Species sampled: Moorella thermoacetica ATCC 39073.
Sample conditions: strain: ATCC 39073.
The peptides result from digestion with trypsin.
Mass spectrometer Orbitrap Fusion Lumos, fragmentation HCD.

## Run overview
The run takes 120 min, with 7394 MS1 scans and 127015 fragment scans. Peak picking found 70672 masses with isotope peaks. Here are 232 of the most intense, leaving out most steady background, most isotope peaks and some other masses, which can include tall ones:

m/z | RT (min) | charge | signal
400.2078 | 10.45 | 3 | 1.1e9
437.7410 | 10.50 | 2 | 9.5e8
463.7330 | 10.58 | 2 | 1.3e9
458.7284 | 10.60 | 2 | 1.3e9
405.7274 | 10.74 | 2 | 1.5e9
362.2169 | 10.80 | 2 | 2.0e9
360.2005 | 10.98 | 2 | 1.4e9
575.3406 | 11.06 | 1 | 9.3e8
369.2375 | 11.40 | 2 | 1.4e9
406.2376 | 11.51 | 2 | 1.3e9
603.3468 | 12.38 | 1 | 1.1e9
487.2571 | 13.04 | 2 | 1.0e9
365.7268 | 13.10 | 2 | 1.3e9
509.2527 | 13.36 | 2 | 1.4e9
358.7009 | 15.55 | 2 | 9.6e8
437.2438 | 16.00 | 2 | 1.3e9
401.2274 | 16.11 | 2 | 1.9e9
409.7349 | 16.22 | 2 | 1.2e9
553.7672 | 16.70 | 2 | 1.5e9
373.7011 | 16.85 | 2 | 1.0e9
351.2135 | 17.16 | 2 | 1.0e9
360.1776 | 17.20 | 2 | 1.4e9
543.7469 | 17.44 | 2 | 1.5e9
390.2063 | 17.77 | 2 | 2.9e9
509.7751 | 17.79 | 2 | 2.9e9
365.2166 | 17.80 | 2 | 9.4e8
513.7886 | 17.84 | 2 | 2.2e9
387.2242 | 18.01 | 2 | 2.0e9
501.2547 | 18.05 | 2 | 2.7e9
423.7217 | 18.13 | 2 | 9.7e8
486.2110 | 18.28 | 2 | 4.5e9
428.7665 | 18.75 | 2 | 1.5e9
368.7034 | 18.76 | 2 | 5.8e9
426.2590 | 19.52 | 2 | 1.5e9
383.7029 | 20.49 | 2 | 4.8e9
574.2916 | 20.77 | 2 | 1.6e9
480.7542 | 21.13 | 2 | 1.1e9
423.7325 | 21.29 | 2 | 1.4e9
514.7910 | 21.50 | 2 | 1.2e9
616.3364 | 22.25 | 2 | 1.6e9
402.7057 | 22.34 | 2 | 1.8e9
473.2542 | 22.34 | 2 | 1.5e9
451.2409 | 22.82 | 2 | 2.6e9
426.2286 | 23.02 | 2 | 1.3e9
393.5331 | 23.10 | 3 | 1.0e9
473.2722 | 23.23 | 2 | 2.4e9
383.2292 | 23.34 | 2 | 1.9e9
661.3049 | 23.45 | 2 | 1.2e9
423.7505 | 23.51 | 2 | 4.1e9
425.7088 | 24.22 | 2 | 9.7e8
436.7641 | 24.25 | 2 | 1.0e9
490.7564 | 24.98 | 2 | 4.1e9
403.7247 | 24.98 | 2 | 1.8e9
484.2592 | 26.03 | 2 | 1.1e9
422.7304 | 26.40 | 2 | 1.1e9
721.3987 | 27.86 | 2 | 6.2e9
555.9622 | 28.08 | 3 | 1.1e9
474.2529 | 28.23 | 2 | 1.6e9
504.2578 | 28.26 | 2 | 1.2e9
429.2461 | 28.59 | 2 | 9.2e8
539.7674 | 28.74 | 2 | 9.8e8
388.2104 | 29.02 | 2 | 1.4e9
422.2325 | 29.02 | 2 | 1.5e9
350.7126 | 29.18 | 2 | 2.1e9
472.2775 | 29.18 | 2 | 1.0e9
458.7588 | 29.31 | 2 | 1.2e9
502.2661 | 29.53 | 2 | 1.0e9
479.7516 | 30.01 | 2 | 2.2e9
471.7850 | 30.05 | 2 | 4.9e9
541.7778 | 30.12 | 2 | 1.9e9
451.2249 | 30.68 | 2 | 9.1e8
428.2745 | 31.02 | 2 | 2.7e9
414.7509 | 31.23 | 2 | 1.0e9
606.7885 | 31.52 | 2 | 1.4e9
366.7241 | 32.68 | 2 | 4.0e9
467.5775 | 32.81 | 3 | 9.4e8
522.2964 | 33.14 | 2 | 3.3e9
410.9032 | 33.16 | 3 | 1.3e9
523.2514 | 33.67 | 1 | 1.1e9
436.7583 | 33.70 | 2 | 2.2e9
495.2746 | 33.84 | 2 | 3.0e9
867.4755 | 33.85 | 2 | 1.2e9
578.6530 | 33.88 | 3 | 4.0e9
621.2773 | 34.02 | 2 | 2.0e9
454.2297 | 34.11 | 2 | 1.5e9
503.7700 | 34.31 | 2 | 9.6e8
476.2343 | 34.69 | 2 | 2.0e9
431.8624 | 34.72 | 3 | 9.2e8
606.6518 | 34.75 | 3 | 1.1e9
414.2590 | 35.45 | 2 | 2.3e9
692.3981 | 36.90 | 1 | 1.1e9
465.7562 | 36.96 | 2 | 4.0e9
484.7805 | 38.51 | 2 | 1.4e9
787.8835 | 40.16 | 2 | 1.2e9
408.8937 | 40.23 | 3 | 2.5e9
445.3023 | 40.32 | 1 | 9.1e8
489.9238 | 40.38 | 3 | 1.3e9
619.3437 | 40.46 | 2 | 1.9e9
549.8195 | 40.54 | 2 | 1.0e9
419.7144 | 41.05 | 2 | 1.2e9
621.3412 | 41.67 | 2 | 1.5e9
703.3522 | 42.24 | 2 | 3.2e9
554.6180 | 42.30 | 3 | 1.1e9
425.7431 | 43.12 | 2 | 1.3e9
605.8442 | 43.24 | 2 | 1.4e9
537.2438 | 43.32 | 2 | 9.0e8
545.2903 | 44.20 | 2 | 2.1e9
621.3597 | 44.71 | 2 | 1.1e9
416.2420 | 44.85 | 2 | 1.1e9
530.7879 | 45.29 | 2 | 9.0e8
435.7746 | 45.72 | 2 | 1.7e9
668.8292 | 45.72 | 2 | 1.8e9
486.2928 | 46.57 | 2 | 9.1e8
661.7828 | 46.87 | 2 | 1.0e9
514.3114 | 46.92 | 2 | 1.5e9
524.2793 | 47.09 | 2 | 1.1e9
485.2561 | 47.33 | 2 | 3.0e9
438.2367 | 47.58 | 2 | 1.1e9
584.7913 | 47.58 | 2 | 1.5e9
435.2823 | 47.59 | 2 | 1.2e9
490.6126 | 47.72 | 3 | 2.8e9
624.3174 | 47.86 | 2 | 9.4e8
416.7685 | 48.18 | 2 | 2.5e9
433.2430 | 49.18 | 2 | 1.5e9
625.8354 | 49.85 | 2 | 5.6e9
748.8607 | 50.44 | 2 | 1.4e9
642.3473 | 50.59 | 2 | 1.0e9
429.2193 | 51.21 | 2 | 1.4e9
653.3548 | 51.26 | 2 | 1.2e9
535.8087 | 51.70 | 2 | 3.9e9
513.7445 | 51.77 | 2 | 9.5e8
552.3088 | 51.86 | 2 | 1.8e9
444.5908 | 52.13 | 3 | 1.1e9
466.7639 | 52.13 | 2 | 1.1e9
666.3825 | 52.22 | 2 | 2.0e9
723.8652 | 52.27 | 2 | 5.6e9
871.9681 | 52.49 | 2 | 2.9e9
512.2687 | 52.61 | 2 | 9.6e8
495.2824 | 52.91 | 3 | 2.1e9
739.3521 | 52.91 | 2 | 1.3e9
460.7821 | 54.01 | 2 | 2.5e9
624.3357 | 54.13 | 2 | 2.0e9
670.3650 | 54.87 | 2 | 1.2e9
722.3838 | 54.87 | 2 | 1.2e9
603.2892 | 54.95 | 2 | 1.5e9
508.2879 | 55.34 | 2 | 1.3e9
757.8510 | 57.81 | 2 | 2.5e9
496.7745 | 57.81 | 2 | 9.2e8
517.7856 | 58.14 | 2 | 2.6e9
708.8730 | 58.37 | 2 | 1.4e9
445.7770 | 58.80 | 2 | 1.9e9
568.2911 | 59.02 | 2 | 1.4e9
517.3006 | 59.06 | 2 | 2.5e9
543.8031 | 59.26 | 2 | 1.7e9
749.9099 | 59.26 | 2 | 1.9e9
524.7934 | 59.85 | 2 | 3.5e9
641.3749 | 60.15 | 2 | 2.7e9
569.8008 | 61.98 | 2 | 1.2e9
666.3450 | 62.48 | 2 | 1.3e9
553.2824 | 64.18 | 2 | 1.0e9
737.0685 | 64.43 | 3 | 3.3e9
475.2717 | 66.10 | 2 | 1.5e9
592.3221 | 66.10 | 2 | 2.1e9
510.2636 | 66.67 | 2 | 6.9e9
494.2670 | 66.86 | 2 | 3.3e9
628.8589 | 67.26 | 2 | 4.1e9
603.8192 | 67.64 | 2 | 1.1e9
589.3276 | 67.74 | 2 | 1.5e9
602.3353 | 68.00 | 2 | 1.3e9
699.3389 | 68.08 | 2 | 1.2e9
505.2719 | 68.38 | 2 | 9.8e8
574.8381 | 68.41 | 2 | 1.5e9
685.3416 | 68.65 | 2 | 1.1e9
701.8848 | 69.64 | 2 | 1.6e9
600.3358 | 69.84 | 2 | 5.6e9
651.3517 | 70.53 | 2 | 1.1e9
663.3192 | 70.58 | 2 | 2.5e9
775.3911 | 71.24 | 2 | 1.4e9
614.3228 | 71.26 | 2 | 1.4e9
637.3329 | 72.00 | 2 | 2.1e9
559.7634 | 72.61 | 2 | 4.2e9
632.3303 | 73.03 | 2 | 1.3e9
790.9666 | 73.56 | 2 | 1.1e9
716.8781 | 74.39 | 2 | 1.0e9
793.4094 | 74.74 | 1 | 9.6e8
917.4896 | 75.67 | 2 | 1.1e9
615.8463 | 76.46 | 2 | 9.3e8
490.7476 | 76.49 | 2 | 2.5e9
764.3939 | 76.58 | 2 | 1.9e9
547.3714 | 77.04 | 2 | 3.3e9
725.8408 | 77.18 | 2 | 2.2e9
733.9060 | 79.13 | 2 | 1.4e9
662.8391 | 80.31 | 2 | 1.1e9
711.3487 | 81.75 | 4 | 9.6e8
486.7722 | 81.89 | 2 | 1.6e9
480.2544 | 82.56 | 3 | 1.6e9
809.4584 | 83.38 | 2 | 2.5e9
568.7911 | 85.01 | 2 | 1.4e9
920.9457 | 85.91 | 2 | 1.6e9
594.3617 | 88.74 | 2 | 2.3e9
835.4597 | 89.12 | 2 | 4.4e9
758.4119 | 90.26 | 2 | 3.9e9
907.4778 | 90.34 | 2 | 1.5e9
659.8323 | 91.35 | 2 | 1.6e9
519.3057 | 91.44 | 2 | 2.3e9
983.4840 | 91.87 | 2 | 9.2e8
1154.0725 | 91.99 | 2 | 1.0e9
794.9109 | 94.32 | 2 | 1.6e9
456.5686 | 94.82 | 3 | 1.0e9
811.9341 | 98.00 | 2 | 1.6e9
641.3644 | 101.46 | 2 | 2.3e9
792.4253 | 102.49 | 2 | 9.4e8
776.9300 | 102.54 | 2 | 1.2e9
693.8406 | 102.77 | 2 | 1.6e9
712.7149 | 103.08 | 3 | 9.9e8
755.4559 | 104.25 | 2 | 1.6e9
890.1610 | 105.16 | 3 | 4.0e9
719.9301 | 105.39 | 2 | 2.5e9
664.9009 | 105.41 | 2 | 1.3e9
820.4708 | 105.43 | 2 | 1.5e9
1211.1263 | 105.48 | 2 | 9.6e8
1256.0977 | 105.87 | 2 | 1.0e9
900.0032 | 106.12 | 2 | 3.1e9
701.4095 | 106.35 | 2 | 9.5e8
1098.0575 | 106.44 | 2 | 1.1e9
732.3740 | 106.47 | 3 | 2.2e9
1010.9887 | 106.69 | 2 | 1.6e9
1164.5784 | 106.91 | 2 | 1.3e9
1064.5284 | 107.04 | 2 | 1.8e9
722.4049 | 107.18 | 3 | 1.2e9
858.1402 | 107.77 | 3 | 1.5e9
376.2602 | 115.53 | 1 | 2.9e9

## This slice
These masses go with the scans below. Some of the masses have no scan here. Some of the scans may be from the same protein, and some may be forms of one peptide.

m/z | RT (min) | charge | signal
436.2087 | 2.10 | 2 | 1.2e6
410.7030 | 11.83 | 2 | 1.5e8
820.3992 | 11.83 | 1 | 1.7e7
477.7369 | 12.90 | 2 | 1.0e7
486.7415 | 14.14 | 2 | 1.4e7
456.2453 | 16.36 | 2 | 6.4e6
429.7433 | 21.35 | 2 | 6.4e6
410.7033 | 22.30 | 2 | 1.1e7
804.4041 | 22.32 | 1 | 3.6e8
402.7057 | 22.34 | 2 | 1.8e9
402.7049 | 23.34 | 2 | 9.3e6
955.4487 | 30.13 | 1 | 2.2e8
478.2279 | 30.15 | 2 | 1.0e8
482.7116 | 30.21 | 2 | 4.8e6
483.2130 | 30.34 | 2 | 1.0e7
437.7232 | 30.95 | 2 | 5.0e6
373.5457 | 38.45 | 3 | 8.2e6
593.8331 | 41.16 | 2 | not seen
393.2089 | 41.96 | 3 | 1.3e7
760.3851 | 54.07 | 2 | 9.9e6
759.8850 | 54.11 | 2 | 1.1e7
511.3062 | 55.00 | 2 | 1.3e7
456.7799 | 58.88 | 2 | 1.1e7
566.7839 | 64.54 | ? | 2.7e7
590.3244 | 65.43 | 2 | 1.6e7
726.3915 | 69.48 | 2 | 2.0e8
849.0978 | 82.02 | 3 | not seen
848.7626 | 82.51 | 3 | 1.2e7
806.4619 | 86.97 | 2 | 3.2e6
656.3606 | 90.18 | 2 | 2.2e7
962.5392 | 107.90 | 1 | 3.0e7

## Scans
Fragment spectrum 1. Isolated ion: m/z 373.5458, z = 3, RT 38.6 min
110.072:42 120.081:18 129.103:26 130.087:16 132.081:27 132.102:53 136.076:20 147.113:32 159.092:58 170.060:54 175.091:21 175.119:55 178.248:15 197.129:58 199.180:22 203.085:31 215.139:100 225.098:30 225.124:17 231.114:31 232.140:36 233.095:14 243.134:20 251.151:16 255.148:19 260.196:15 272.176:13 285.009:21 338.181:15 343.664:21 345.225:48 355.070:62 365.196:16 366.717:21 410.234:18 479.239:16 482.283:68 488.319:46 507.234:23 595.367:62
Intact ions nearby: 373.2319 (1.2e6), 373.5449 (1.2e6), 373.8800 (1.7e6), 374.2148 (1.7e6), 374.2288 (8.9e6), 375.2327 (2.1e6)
What each peak is: 482.283 y4+, 595.367 y5+, 159.092 imm W, 175.119 y1+, 345.225 y3+, 110.072 imm H, 232.140 y2+, 366.717 y6++, 410.234 y7++, 338.181 internal LSH, 272.176 a2+
Interpretation: WLSHLHLGR (99%)
Source protein: CRISPR-associated protein Cas5 (Moth_1730, Q2RHQ8)

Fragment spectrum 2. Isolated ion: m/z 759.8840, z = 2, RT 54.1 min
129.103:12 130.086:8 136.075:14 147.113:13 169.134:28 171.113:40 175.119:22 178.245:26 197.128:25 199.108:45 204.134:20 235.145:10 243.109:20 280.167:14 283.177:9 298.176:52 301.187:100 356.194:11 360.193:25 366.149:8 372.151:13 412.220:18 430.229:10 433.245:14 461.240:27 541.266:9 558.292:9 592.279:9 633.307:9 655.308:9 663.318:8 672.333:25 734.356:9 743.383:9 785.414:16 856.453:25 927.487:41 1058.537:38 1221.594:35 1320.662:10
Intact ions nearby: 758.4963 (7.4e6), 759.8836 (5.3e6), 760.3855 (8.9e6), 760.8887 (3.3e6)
What each peak is: 301.187 y3+, 298.176 b3+, 199.108 b2+, 927.487 y9+, 171.113 a2+, 1058.537 y10+, 1221.594 y11+, 169.134 internal PV-CO, 461.240 b4+, 197.128 internal PV, 360.193 internal PVY, 672.333 y6+, 856.453 y8+, 243.109 internal NQ, 204.134 y2+, 412.220 y4-H2O+, 785.414 y7+, 136.075 imm Y, 280.167 b3-H2O+, 433.245 a4+, 372.151 internal NQE, 147.113 y1+, 129.103 y1-H2O+, 356.194 internal INQ, 1320.662 y12+, 430.229 y4+, 734.356 b7+, 633.307 internal PVYMAA, 541.266 y5-NH3+, 655.308 y6-NH3+, 558.292 y5+, 592.279 b5+, 283.177 y3-H2O+, 366.149 internal YMA, 130.086 y1-NH3+, 663.318 b6+
Interpretation: TPVYMAAINQEPGK (99%)
Source protein: CRISPR-associated protein Cas5 (Moth_1730, Q2RHQ8)

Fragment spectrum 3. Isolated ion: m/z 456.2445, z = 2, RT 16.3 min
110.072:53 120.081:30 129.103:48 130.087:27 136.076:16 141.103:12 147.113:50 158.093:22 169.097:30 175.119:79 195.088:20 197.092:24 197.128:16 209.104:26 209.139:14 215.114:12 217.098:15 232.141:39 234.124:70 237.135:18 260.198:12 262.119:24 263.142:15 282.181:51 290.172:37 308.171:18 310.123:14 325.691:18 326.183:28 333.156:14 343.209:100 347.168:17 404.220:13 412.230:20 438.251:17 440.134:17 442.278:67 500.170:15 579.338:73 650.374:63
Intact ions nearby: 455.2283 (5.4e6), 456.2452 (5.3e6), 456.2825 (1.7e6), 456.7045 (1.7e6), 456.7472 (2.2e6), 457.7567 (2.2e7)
What each peak is: 343.209 y3+, 175.119 y1+, 579.338 y5+, 234.124 a2+, 442.278 y4+, 650.374 y6+, 110.072 imm H, 290.172 y5++, 120.081 imm F, 169.097 internal PA, 326.183 y3-NH3+, 209.104 internal AH, 262.119 b2+, 158.093 y1-NH3+, 325.691 y6++, 308.171 internal AHV, 237.135 internal HV, 197.128 internal VP, 333.156 b3+, 209.139 internal HV-CO, 141.103 internal PA-CO
Interpretation: NFAHVPAR (99%)
Source protein: CRISPR-associated protein Cas5 (Moth_1730, Q2RHQ8)

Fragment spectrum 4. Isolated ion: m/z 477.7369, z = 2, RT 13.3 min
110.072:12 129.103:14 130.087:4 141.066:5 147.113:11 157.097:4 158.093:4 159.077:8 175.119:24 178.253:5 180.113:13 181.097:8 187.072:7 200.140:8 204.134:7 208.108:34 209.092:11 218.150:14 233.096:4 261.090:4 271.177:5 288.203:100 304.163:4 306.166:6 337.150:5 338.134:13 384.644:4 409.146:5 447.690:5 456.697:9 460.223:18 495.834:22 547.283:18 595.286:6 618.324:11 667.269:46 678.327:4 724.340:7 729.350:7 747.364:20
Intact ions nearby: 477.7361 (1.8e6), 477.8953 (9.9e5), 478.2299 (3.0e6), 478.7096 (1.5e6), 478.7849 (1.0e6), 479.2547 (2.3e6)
What each peak is: 288.203 y2+, 667.269 b7+, 208.108 b2-H2O+, 175.119 y1+, 547.283 y5+, 209.092 b2-NH3+, 618.324 y6+, 159.077 internal AS, 729.350 y7+, 271.177 y2-NH3+, 141.066 internal AS-H2O, 337.150 b3+, 158.093 y1-NH3+
Interpretation: QPE(-h2o)ASGDIR (60%)
Source protein: ATP synthase subunit c (atpE, Q2RFX4), if the peptide is right

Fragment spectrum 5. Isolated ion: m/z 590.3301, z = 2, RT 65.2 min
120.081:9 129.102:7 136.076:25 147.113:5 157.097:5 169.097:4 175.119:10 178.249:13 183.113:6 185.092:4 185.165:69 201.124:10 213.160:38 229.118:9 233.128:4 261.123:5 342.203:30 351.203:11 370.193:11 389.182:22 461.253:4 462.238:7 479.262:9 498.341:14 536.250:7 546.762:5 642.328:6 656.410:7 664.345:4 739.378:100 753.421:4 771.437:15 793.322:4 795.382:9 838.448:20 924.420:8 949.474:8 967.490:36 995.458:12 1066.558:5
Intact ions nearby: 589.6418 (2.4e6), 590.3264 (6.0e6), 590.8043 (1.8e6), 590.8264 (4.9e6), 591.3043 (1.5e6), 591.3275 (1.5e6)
What each peak is: 739.378 y6+, 185.165 a2+, 213.160 b2+, 967.490 y8+, 342.203 b3+, 136.076 imm Y, 389.182 internal PYQ, 838.448 y7+, 351.203 y3+, 370.193 y6++, 201.124 internal VE-CO, 479.262 y4+, 229.118 internal VE, 120.081 imm F, 949.474 y8-H2O+, 462.238 y4-NH3+, 536.250 internal PYQF, 129.102 y1-H2O+, 642.328 y5+, 1066.558 y9+, 261.123 internal PY, 147.113 y1+, 461.253 y4-H2O+, 233.128 internal PY-CO
Interpretation: LVEVPYQFGK (90%)
Source protein: CRISPR-associated protein Cas5 (Moth_1730, Q2RHQ8)

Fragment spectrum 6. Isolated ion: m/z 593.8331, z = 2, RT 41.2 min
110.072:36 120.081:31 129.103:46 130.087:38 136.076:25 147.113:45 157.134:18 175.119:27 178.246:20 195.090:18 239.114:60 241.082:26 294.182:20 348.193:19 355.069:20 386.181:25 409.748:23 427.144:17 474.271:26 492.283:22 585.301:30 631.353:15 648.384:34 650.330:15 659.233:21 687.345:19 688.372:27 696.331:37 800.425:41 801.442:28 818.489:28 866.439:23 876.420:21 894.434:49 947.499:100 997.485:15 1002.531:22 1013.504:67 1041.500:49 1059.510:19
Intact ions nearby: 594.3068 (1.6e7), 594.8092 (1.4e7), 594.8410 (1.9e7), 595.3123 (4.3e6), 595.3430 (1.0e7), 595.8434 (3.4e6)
What each peak is: 175.119 y1+, 688.372 y7+, 1002.531 y11+, 157.134 a2+, 631.353 y6+
Interpretation: ALGSGLGQGIASR (70%)
Source protein: ATP synthase subunit c (atpE, Q2RFX4), if the peptide is right

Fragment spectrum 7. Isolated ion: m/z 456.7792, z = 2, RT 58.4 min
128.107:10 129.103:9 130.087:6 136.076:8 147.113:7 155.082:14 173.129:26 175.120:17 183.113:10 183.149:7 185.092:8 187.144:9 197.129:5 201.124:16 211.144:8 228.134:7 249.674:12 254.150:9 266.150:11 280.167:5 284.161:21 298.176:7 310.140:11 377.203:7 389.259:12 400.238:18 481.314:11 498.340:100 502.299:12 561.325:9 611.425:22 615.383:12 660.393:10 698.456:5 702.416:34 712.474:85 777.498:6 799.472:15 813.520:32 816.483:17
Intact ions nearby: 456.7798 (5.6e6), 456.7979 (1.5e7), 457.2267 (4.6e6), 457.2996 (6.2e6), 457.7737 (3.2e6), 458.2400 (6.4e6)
What each peak is: 702.416 y6+, 400.238 y7++, 175.120 y1+, 799.472 y7+, 615.383 y5+, 502.299 y4+, 211.144 b2+, 183.149 a2+, 298.176 b3+, 280.167 b3-H2O+
Interpretation: LPSLLVDR (99%)
Source protein: CRISPR-associated protein Cas5 (Moth_1730, Q2RHQ8)

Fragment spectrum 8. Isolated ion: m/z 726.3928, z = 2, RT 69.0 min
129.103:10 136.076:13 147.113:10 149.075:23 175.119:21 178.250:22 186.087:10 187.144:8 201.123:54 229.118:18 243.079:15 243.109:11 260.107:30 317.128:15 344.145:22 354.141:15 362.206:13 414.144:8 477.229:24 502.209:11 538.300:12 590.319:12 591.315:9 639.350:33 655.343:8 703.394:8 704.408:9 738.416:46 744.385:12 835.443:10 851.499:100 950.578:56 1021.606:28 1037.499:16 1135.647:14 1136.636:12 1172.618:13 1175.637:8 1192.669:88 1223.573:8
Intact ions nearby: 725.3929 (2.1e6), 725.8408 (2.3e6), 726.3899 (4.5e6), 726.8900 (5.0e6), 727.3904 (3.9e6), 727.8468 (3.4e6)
What each peak is: 851.499 y7+, 1192.669 y11+, 201.123 internal VT, 738.416 y6+, 639.350 y5+, 260.107 b2+, 1021.606 y9+, 175.119 y1+, 243.079 b2-NH3+, 317.128 b3+, 1135.647 y10+, 136.076 imm Y, 538.300 y4+, 243.109 internal GNA, 502.209 b5+, 186.087 internal QG, 1175.637 y11-NH3+, 414.144 b4-NH3+
Interpretation: MQGNAVLVTSLYR (90%)
Source protein: CRISPR-associated protein Cas5 (Moth_1730, Q2RHQ8)
Looks chimeric with: DLDASDMLIDGASK, 2+, precursor 725.84. Ions: 147.113 y1+, 229.118 b2+, 344.145 b3+, 362.206 y4+, 477.229 y5+, 590.319 y6+

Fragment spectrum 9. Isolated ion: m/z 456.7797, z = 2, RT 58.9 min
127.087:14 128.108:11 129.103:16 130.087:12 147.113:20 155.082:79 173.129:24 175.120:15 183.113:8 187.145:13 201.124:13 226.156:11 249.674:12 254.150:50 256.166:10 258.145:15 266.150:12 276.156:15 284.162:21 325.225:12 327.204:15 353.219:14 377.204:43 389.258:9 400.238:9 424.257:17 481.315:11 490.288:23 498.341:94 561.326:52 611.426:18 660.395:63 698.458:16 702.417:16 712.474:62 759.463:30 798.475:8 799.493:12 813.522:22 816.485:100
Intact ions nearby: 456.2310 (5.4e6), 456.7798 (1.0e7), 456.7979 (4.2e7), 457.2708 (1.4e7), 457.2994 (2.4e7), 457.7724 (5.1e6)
Same precursor as scan 7. The peaks in common include that scan's y1+, y6+ and y7++.
What each peak is: 702.417 y6+, 175.120 y1+, 400.238 y7++
Interpretation: LPSLLVDR (90%)
Source protein: CRISPR-associated protein Cas5 (Moth_1730, Q2RHQ8)

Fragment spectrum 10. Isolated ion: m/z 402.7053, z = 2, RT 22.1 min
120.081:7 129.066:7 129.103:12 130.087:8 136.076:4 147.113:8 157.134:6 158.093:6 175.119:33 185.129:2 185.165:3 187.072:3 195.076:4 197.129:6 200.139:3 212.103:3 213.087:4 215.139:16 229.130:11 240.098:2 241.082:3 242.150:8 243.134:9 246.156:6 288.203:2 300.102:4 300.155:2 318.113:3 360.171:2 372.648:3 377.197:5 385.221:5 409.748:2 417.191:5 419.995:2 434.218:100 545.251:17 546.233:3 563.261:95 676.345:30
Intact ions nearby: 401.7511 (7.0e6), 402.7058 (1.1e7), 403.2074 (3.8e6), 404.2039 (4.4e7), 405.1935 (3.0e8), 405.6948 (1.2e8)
What each peak is: 434.218 y4+, 563.261 y5+, 175.119 y1+, 676.345 y6+, 545.251 y5-H2O+, 215.139 internal LE-CO, 229.130 y2-NH3+, 243.134 internal LE, 242.150 b3+, 129.066 b2+, 158.093 y1-NH3+, 157.134 internal AL-CO, 246.156 y2+, 417.191 y4-NH3+, 377.197 y3+, 300.102 internal EGM-H2O, 546.233 y5-NH3+, 318.113 internal EGM, 187.072 internal EG, 185.129 internal AL, 300.155 internal LEG, 360.171 y3-NH3+
Interpretation: GALEGMAR (99%)
Source protein: ATP synthase subunit c (atpE, Q2RFX4)

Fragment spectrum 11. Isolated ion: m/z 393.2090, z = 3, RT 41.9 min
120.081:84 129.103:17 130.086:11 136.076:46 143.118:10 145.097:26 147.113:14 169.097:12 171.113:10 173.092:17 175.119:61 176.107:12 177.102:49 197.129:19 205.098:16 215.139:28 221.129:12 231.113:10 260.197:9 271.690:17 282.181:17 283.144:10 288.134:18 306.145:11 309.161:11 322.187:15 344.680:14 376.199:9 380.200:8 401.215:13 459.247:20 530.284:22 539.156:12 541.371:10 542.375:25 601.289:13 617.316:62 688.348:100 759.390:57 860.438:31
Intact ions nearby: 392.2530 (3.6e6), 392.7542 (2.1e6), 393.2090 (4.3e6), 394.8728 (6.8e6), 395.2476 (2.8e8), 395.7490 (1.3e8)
What each peak is: 688.348 y6+, 120.081 imm F, 617.316 y5+, 175.119 y1+, 759.390 y7+, 177.102 internal GF-CO, 860.438 y8+, 145.097 internal TA-CO, 530.284 y4+, 459.247 y3+, 288.134 internal GFT-H2O, 173.092 internal TA, 205.098 internal GF, 322.187 y2+, 344.680 y6++, 401.215 b4-H2O+, 306.145 internal GFT, 309.161 y5++, 143.118 a2+, 171.113 b2+, 380.200 y7++
Interpretation: LGFTAASAHFR (99%)
Source protein: CRISPR-associated protein Cas5 (Moth_1730, Q2RHQ8)

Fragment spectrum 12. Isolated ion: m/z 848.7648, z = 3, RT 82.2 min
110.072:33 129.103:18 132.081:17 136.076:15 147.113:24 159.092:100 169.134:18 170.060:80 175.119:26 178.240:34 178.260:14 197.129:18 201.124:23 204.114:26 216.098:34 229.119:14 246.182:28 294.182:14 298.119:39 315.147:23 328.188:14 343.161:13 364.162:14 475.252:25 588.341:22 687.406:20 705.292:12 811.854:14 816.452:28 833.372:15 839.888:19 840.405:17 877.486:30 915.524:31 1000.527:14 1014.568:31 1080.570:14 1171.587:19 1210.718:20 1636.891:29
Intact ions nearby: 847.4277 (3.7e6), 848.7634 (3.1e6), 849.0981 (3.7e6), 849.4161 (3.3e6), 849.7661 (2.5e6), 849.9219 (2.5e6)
What each peak is: 159.092 imm W, 298.119 b2-NH3+, 216.098 internal QS, 110.072 imm H, 915.524 y8+, 1636.891 y16+, 816.452 y7+, 246.182 y2+, 475.252 y4+, 147.113 y1+, 315.147 b2+, 201.124 internal VE-CO, 588.341 y5+, 1210.718 y11+, 687.406 y6+, 169.134 internal PV-CO, 129.103 y1-H2O+, 197.129 internal PV, 328.188 internal VVE, 364.162 internal PEH, 229.119 internal VE, 1000.527 y19++, 343.161 internal LND
Interpretation: WQETPEHPGGQSPVVVEVLNDVK (99%)
Source protein: CRISPR-associated protein Cas5 (Moth_1730, Q2RHQ8)

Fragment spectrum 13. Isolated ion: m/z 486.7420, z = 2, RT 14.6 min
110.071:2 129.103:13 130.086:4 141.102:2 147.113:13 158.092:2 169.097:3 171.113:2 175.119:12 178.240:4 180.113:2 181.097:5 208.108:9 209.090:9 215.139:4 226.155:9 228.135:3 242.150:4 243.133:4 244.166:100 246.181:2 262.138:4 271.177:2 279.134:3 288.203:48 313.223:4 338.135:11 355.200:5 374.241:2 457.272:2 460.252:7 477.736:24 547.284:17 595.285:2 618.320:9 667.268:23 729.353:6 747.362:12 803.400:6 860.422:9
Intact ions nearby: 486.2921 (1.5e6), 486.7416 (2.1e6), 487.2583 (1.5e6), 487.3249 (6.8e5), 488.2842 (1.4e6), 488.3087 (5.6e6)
What each peak is: 288.203 y2+, 477.736 precursor-H2O++, 667.268 b7-H2O+, 547.284 y5+, 747.362 y7+, 175.119 y1+, 338.135 b3-NH3+, 209.090 b2-NH3+, 618.320 y6+, 208.108 b2-H2O+, 460.252 y4+, 729.353 y7-H2O+, 271.177 y2-NH3+, 158.092 y1-NH3+
Interpretation: QPEASGDIR (99%)
Source protein: ATP synthase subunit c (atpE, Q2RFX4)

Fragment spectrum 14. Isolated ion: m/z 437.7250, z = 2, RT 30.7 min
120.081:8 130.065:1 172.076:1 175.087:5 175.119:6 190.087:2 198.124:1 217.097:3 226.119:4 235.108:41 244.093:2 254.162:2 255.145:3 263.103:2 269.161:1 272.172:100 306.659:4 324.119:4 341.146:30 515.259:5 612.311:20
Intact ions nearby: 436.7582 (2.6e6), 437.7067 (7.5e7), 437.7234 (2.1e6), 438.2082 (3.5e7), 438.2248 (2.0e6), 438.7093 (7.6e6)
What each peak is: 120.081 imm F
Interpretation: LGFTAASAH (45%)
Source protein: CRISPR-associated protein Cas5 (Moth_1730, Q2RHQ8), if the peptide is right

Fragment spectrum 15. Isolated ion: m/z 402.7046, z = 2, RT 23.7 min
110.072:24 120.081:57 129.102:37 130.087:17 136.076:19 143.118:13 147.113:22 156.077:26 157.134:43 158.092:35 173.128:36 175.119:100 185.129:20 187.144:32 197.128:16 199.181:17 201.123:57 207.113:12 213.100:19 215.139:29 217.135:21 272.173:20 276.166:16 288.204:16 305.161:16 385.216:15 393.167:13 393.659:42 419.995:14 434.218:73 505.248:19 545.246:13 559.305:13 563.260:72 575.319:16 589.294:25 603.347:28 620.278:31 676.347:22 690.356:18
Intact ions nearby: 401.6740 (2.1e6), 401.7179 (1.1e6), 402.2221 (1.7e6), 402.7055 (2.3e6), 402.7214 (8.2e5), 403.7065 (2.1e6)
The same precursor as scan 10, but 2 min later. Shared peaks include scan 10's y1+, y4+, y5+ and y6+.
What each peak is: 175.119 y1+, 434.218 y4+, 563.260 y5+, 158.092 y1-NH3+, 676.347 y6+, 545.246 y5-H2O+
Interpretation: GALEGMAR (99%)
Source protein: ATP synthase subunit c (atpE, Q2RFX4)

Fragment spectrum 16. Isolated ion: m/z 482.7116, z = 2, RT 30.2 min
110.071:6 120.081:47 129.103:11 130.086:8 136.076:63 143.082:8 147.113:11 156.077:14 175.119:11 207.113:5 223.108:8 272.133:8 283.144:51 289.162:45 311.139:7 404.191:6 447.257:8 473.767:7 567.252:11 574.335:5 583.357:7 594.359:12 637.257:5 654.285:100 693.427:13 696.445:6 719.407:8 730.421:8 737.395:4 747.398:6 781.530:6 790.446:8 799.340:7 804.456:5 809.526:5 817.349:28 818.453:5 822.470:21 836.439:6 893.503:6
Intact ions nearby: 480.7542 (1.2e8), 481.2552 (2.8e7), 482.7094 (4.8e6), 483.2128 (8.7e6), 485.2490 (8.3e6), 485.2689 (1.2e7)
What each peak is: 654.285 y5+, 136.076 imm Y, 283.144 a2+, 120.081 imm F, 289.162 y2+, 817.349 y6+, 567.252 y4+, 175.119 y1+, 272.133 y2-NH3+, 799.340 y6-H2O+, 311.139 b2+, 404.191 y3+, 637.257 y5-NH3+
Interpretation: FYSYDNR (99%)
Source protein: CRISPR-associated protein Cas5 (Moth_1730, Q2RHQ8)

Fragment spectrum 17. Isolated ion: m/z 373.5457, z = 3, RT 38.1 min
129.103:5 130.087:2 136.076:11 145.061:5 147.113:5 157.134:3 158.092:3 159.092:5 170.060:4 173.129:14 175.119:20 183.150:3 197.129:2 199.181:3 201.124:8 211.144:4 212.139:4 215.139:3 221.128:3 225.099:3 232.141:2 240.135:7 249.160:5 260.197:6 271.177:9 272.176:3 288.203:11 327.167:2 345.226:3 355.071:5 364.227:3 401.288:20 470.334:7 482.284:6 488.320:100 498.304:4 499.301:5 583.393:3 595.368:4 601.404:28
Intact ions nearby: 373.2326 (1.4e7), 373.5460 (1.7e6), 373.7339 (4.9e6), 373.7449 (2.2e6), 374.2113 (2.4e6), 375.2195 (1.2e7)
The same precursor as scan 1. Shared peaks include scan 1's y1+, y2+, y3+, y4+ and y5+.
What each peak is: 175.119 y1+, 482.284 y4+, 159.092 imm W, 595.368 y5+, 345.226 y3+, 158.092 y1-NH3+, 272.176 a2+, 232.141 y2+
Interpretation: WLSHLHLGR (90%)
Source protein: CRISPR-associated protein Cas5 (Moth_1730, Q2RHQ8)

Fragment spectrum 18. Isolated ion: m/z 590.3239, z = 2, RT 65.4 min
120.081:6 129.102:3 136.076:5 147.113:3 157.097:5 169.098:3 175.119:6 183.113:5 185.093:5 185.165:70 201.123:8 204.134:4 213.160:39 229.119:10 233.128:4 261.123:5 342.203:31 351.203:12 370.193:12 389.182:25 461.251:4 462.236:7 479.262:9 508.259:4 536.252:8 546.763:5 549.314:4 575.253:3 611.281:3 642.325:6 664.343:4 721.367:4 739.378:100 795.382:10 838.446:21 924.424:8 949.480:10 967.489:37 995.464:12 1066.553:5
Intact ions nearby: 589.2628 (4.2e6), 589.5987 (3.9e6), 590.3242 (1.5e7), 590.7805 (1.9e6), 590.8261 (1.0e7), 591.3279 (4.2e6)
Same precursor as scan 5 and at about the same time. Shared peaks include scan 5's y3+, y4+, y5+, y6+, y6++, y7+, y8+ and y9+.
What each peak is: 739.378 y6+, 185.165 a2+, 213.160 b2+, 967.489 y8+, 342.203 b3+, 389.182 internal PYQ, 838.446 y7+, 351.203 y3+, 370.193 y6++, 229.119 internal VE, 949.480 y8-H2O+, 479.262 y4+, 201.123 internal VE-CO, 536.252 internal PYQF, 462.236 y4-NH3+, 120.081 imm F, 642.325 y5+, 1066.553 y9+, 261.123 internal PY, 136.076 imm Y, 461.251 y4-H2O+, 204.134 y2+, 233.128 internal PY-CO, 129.102 y1-H2O+, 147.113 y1+
Interpretation: LVEVPYQFGK (99%)
Source protein: CRISPR-associated protein Cas5 (Moth_1730, Q2RHQ8)

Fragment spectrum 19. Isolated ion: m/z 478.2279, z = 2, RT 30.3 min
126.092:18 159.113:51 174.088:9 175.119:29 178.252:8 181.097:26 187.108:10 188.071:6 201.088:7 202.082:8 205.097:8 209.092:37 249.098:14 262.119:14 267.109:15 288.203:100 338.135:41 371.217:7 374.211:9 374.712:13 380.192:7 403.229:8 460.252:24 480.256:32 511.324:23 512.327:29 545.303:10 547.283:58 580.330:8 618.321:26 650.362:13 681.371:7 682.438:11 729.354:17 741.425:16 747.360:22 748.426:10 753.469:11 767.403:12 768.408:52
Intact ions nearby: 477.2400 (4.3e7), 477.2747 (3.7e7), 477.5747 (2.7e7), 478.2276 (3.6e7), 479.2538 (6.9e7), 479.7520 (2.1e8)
Compared with scan 13, the neutral mass is about 17.03 Da lighter. The peaks in common include that scan's y1+, y2+, y4+, y5+, y6+ and y7+.
What each peak is: 288.203 y2+, 547.283 y5+, 338.135 b3+, 209.092 b2+, 175.119 y1+, 181.097 a2+, 618.321 y6+, 460.252 y4+, 747.360 y7+, 729.354 y7-H2O+, 403.229 y3+, 201.088 internal EA
Interpretation: (pyro)-QPEASGDIR (99%)
Source protein: ATP synthase subunit c (atpE, Q2RFX4)

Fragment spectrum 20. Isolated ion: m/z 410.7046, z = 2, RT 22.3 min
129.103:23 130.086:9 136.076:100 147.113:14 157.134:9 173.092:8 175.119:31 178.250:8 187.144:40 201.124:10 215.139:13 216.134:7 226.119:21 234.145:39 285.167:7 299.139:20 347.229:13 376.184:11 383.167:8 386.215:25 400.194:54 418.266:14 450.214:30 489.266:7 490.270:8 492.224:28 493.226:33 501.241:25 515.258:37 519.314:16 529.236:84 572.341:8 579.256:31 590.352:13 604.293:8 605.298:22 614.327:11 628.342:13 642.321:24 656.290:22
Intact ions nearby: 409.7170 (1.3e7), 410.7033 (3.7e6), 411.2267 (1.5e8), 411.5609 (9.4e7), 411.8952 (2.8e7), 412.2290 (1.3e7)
Relative to scan 10, the neutral mass is about 16.00 Da heavier. Shared peaks include scan 10's y1+. Shifted by that mass: scan 10's y4+ to 450.214, y5+ to 579.256.
What each peak is: 515.258 y5-CH4SO+, 579.256 y5+, 175.119 y1+, 450.214 y4+, 386.215 y4-CH4SO+, 628.342 y6-CH4SO+
Interpretation: GALEGM(ox)AR (90%)
Source protein: ATP synthase subunit c (atpE, Q2RFX4)

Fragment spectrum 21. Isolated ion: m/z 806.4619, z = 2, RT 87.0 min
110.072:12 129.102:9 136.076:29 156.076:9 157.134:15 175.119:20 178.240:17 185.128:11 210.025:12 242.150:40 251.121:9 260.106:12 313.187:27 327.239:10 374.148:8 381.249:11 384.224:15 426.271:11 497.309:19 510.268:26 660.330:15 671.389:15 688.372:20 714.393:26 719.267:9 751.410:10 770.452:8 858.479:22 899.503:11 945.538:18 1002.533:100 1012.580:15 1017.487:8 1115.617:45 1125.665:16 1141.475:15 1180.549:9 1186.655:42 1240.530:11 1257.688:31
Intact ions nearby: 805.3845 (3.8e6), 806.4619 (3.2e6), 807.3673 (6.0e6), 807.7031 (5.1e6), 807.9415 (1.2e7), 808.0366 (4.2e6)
What each peak is: 1002.533 y11+, 1115.617 y12+, 1186.655 y13+, 242.150 b3+, 1257.688 y14+, 313.187 internal GLAA, 858.479 y9+, 175.119 y1+, 688.372 y7+, 497.309 b6+, 157.134 a2+, 426.271 b5+, 185.128 b2+
Interpretation: AIGLAALGSGLGQGIASR (99%)
Source protein: ATP synthase subunit c (atpE, Q2RFX4)

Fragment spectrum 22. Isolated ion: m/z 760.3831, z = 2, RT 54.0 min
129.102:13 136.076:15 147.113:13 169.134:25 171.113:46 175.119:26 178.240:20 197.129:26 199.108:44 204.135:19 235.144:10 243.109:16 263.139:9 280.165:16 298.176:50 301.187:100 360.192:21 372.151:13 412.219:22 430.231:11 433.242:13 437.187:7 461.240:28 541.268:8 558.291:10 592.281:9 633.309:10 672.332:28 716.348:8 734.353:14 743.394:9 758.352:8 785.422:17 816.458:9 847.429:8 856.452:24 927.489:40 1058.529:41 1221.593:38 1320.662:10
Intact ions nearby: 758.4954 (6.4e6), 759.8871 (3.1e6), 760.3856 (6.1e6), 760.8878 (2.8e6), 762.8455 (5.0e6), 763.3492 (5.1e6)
What each peak is: 301.187 y3+, 298.176 b3+, 171.113 a2+, 199.108 b2+, 1058.529 y10+, 927.489 y9+, 1221.593 y11+, 461.240 b4+, 672.332 y6+, 197.129 internal PV, 169.134 internal PV-CO, 856.452 y8+, 412.219 y4-H2O+, 360.192 internal PVY, 204.135 y2+, 785.422 y7+, 243.109 internal NQ, 280.165 b3-H2O+, 136.076 imm Y, 734.353 b7+, 129.102 y1-H2O+, 147.113 y1+, 433.242 a4+, 372.151 internal NQE, 430.231 y4+, 633.309 internal PVYMAA, 235.144 internal VY-CO, 1320.662 y12+, 558.291 y5+, 263.139 internal VY, 592.281 b5+, 541.268 y5-NH3+, 716.348 b7-H2O+, 437.187 internal YMAA
Interpretation: TPVYMAAINQEPGK picked at isotope +1 (99%)
Source protein: CRISPR-associated protein Cas5 (Moth_1730, Q2RHQ8)

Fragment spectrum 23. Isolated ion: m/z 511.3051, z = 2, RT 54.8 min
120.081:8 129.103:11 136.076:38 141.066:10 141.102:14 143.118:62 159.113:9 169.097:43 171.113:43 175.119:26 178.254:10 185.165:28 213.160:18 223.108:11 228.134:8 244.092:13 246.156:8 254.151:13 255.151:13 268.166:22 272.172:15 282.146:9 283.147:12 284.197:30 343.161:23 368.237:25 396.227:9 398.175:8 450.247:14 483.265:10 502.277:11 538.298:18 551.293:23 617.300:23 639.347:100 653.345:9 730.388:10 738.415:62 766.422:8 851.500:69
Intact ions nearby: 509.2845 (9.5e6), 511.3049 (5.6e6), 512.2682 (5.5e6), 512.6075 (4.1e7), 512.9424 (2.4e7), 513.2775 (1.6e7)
Relative to scan 8, the neutral mass is about 430.18 Da lighter. Shared peaks include scan 8's y1+, y4+, y5+, y6+ and y7+.
What each peak is: 639.347 y5+, 851.500 y7+, 738.415 y6+, 143.118 a2+, 171.113 b2+, 136.076 imm Y, 284.197 b3+, 185.165 internal VL-CO, 175.119 y1+, 213.160 internal VL, 538.298 y4+
Interpretation: AVLVTSLYR (99%)
Source protein: CRISPR-associated protein Cas5 (Moth_1730, Q2RHQ8)

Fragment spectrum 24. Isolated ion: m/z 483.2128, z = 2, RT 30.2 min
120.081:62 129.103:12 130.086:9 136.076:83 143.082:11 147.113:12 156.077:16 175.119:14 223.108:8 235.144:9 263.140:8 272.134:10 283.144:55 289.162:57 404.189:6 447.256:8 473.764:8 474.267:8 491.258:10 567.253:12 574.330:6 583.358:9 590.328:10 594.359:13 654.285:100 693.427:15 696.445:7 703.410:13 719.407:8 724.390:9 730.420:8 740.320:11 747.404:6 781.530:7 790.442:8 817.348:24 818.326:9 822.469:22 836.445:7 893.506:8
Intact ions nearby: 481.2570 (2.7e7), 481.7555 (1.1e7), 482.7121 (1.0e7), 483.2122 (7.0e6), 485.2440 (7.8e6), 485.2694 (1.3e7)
What each peak is: 654.285 y5+, 136.076 imm Y, 120.081 imm F, 289.162 y2+, 283.144 a2+, 817.348 y6+, 175.119 y1+, 567.253 y4+, 272.134 y2-NH3+, 404.189 y3+
Interpretation: FYSYDNR picked at isotope +1 (99%)
Source protein: CRISPR-associated protein Cas5 (Moth_1730, Q2RHQ8)

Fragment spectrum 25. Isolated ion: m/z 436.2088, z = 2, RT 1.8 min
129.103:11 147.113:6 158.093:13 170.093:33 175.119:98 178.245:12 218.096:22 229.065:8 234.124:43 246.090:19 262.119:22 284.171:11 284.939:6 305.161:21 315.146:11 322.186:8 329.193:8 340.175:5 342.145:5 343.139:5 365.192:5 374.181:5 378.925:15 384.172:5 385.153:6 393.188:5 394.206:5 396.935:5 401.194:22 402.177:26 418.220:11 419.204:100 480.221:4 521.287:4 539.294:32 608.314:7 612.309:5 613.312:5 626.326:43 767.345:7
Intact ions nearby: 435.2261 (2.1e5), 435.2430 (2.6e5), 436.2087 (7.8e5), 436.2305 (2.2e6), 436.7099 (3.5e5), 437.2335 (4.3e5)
What each peak is: 626.326 y6+, 539.294 y5+, 218.096 a2+, 246.090 b2+, 129.103 y1-H2O+, 284.171 y2+, 229.065 b2-NH3+, 608.314 y6-H2O+, 147.113 y1+, 393.188 internal PSAH, 521.287 y5-H2O+
Interpretation: NMSPSAHK (99%)
Source protein: CRISPR-associated protein Cas5 (Moth_1730, Q2RHQ8)

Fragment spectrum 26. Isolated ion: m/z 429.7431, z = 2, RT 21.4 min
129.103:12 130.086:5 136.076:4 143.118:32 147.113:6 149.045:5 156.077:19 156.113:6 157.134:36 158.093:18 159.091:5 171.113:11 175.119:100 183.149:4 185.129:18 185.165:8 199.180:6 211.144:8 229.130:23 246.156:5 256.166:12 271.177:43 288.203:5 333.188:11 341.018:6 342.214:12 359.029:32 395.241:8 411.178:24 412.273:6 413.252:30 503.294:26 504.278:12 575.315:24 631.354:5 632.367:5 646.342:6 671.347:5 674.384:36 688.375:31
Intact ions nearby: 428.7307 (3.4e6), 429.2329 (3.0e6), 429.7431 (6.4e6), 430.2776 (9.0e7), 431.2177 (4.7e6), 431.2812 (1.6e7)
What each peak is: 175.119 y1+, 143.118 a2+, 688.375 y7+, 503.294 y5+, 158.093 y1-NH3+, 333.188 y3+, 171.113 b2+, 671.347 y7-NH3+, 631.354 y6+
Interpretation: GLGQGIASR (98%)
Source protein: ATP synthase subunit c (atpE, Q2RFX4)

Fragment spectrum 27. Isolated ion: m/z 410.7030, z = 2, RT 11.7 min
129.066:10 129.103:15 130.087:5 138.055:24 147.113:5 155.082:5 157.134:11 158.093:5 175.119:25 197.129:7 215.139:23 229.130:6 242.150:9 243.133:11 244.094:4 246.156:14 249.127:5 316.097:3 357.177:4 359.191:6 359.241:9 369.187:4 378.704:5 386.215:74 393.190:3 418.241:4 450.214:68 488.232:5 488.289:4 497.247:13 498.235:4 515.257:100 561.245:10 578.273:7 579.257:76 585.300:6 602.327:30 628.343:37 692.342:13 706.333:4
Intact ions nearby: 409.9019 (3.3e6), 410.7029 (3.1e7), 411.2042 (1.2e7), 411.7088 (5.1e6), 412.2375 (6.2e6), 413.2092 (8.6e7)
Same precursor as scan 20, but 11 min earlier. Recurring here: that scan's y1+, y4+ and y5+.
What each peak is: 515.257 y5-CH4SO+, 579.257 y5+, 386.215 y4-CH4SO+, 450.214 y4+, 628.343 y6-CH4SO+, 175.119 y1+, 246.156 y2+, 692.342 y6+, 561.245 y5-H2O+, 129.066 b2+, 242.150 b3+, 229.130 y2-NH3+, 378.704 precursor-CH4SO++, 158.093 y1-NH3+, 393.190 y3+
Interpretation: GALEGM(ox)AR (99%)
Source protein: ATP synthase subunit c (atpE, Q2RFX4)

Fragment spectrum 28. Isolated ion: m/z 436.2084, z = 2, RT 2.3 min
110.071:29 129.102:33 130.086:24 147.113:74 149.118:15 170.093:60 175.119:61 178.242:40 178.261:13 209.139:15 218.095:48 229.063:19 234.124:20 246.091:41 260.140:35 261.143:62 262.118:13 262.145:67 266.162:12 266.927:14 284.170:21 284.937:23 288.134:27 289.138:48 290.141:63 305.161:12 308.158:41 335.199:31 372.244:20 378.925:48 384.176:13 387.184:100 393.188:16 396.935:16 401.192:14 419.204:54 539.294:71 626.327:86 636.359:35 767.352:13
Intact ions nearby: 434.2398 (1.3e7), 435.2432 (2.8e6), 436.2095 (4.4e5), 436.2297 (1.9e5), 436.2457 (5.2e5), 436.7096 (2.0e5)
Same precursor as scan 25 and at about the same time. The peaks in common include scan 25's b2+, y1+, y2+, y5+ and y6+.
What each peak is: 626.327 y6+, 147.113 y1+, 539.294 y5+, 261.143 y5-H2O++, 218.095 a2+, 246.091 b2+, 129.102 y1-H2O+, 110.071 imm H, 130.086 y1-NH3+, 284.170 y2+, 229.063 b2-NH3+, 393.188 internal PSAH, 266.162 y2-H2O+
Interpretation: NMSPSAHK (99%)
Source protein: CRISPR-associated protein Cas5 (Moth_1730, Q2RHQ8)

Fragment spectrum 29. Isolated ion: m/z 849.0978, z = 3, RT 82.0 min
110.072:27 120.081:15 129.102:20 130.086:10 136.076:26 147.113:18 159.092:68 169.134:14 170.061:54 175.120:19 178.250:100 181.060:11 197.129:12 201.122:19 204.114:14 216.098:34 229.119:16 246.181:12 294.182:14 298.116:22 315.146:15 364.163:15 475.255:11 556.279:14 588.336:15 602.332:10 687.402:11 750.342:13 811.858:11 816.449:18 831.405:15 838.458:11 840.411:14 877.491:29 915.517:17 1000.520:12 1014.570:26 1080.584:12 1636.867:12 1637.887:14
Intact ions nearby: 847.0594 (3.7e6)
What each peak is: 159.092 imm W, 110.072 imm H, 298.116 b2-NH3+, 129.102 y1-H2O+, 147.113 y1+, 816.449 y7+, 915.517 y8+, 588.336 y5+, 315.146 b2+, 364.163 internal PEH, 246.181 y2+, 1000.520 y19++, 687.402 y6+, 475.255 y4+, 130.086 y1-NH3+
Interpretation: WQETPEHPGGQSPVVVEVLNDVK picked at isotope +1 (99%)
Source protein: CRISPR-associated protein Cas5 (Moth_1730, Q2RHQ8)

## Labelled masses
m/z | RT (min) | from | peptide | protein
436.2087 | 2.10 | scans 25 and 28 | NMSPSAHK | CRISPR-associated protein Cas5 (Q2RHQ8)
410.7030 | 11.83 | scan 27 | GALEGM(ox)AR | atpE
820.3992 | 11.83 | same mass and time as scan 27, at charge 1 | GALEGM(ox)AR | atpE
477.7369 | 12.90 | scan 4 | QPE(-h2o)ASGDIR (uncertain) | atpE, if the peptide is right
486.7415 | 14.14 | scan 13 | QPEASGDIR | atpE
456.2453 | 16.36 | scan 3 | NFAHVPAR | CRISPR-associated protein Cas5 (Q2RHQ8)
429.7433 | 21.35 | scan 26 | GLGQGIASR | atpE
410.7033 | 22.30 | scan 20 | GALEGM(ox)AR | atpE
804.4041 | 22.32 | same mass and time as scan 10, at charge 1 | GALEGMAR | atpE
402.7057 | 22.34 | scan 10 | GALEGMAR | atpE
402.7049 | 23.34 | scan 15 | GALEGMAR | atpE
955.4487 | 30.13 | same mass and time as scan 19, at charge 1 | (pyro)-QPEASGDIR | atpE
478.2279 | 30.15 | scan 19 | (pyro)-QPEASGDIR | atpE
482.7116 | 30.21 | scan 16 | FYSYDNR | CRISPR-associated protein Cas5 (Q2RHQ8)
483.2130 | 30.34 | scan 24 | FYSYDNR picked at isotope +1 | CRISPR-associated protein Cas5 (Q2RHQ8)
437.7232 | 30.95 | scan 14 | LGFTAASAH (only a guess) | CRISPR-associated protein Cas5 (Q2RHQ8), if the peptide is right
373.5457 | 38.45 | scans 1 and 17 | WLSHLHLGR | CRISPR-associated protein Cas5 (Q2RHQ8)
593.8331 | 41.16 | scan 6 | ALGSGLGQGIASR (uncertain) | atpE, if the peptide is right
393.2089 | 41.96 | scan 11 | LGFTAASAHFR | CRISPR-associated protein Cas5 (Q2RHQ8)
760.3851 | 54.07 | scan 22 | TPVYMAAINQEPGK picked at isotope +1 | CRISPR-associated protein Cas5 (Q2RHQ8)
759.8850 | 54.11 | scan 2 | TPVYMAAINQEPGK | CRISPR-associated protein Cas5 (Q2RHQ8)
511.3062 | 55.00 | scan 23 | AVLVTSLYR | CRISPR-associated protein Cas5 (Q2RHQ8)
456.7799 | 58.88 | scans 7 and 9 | LPSLLVDR | CRISPR-associated protein Cas5 (Q2RHQ8)
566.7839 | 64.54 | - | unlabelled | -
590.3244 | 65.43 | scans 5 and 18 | LVEVPYQFGK | CRISPR-associated protein Cas5 (Q2RHQ8)
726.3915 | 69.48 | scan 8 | MQGNAVLVTSLYR | CRISPR-associated protein Cas5 (Q2RHQ8)
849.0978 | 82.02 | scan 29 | WQETPEHPGGQSPVVVEVLNDVK picked at isotope +1 | CRISPR-associated protein Cas5 (Q2RHQ8)
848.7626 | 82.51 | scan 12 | WQETPEHPGGQSPVVVEVLNDVK | CRISPR-associated protein Cas5 (Q2RHQ8)
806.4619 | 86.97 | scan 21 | AIGLAALGSGLGQGIASR | atpE
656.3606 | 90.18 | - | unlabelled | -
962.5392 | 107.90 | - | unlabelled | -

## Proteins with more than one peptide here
- Scans 1, 2, 3, 5, 7, 8, 9, 11, 12, 16, 17, 18, 22, 23, 24, 25, 28 and 29: 11 peptides of CRISPR-associated protein Cas5 (Moth_1730, Q2RHQ8). These scans cover residues 14-24, 85-92, 95-101, 103-125, 151-159, 218-240, 246-253, 267-274 and 278-291 of its 294 residues. Scan 14 may belong here too.
- Scans 10, 13, 15, 19, 20, 21, 26 and 27: 4 peptides of ATP synthase subunit c (atpE, Q2RFX4). These scans cover residues 12-46 of its 74 residues. Scans 4 and 6 may belong here too.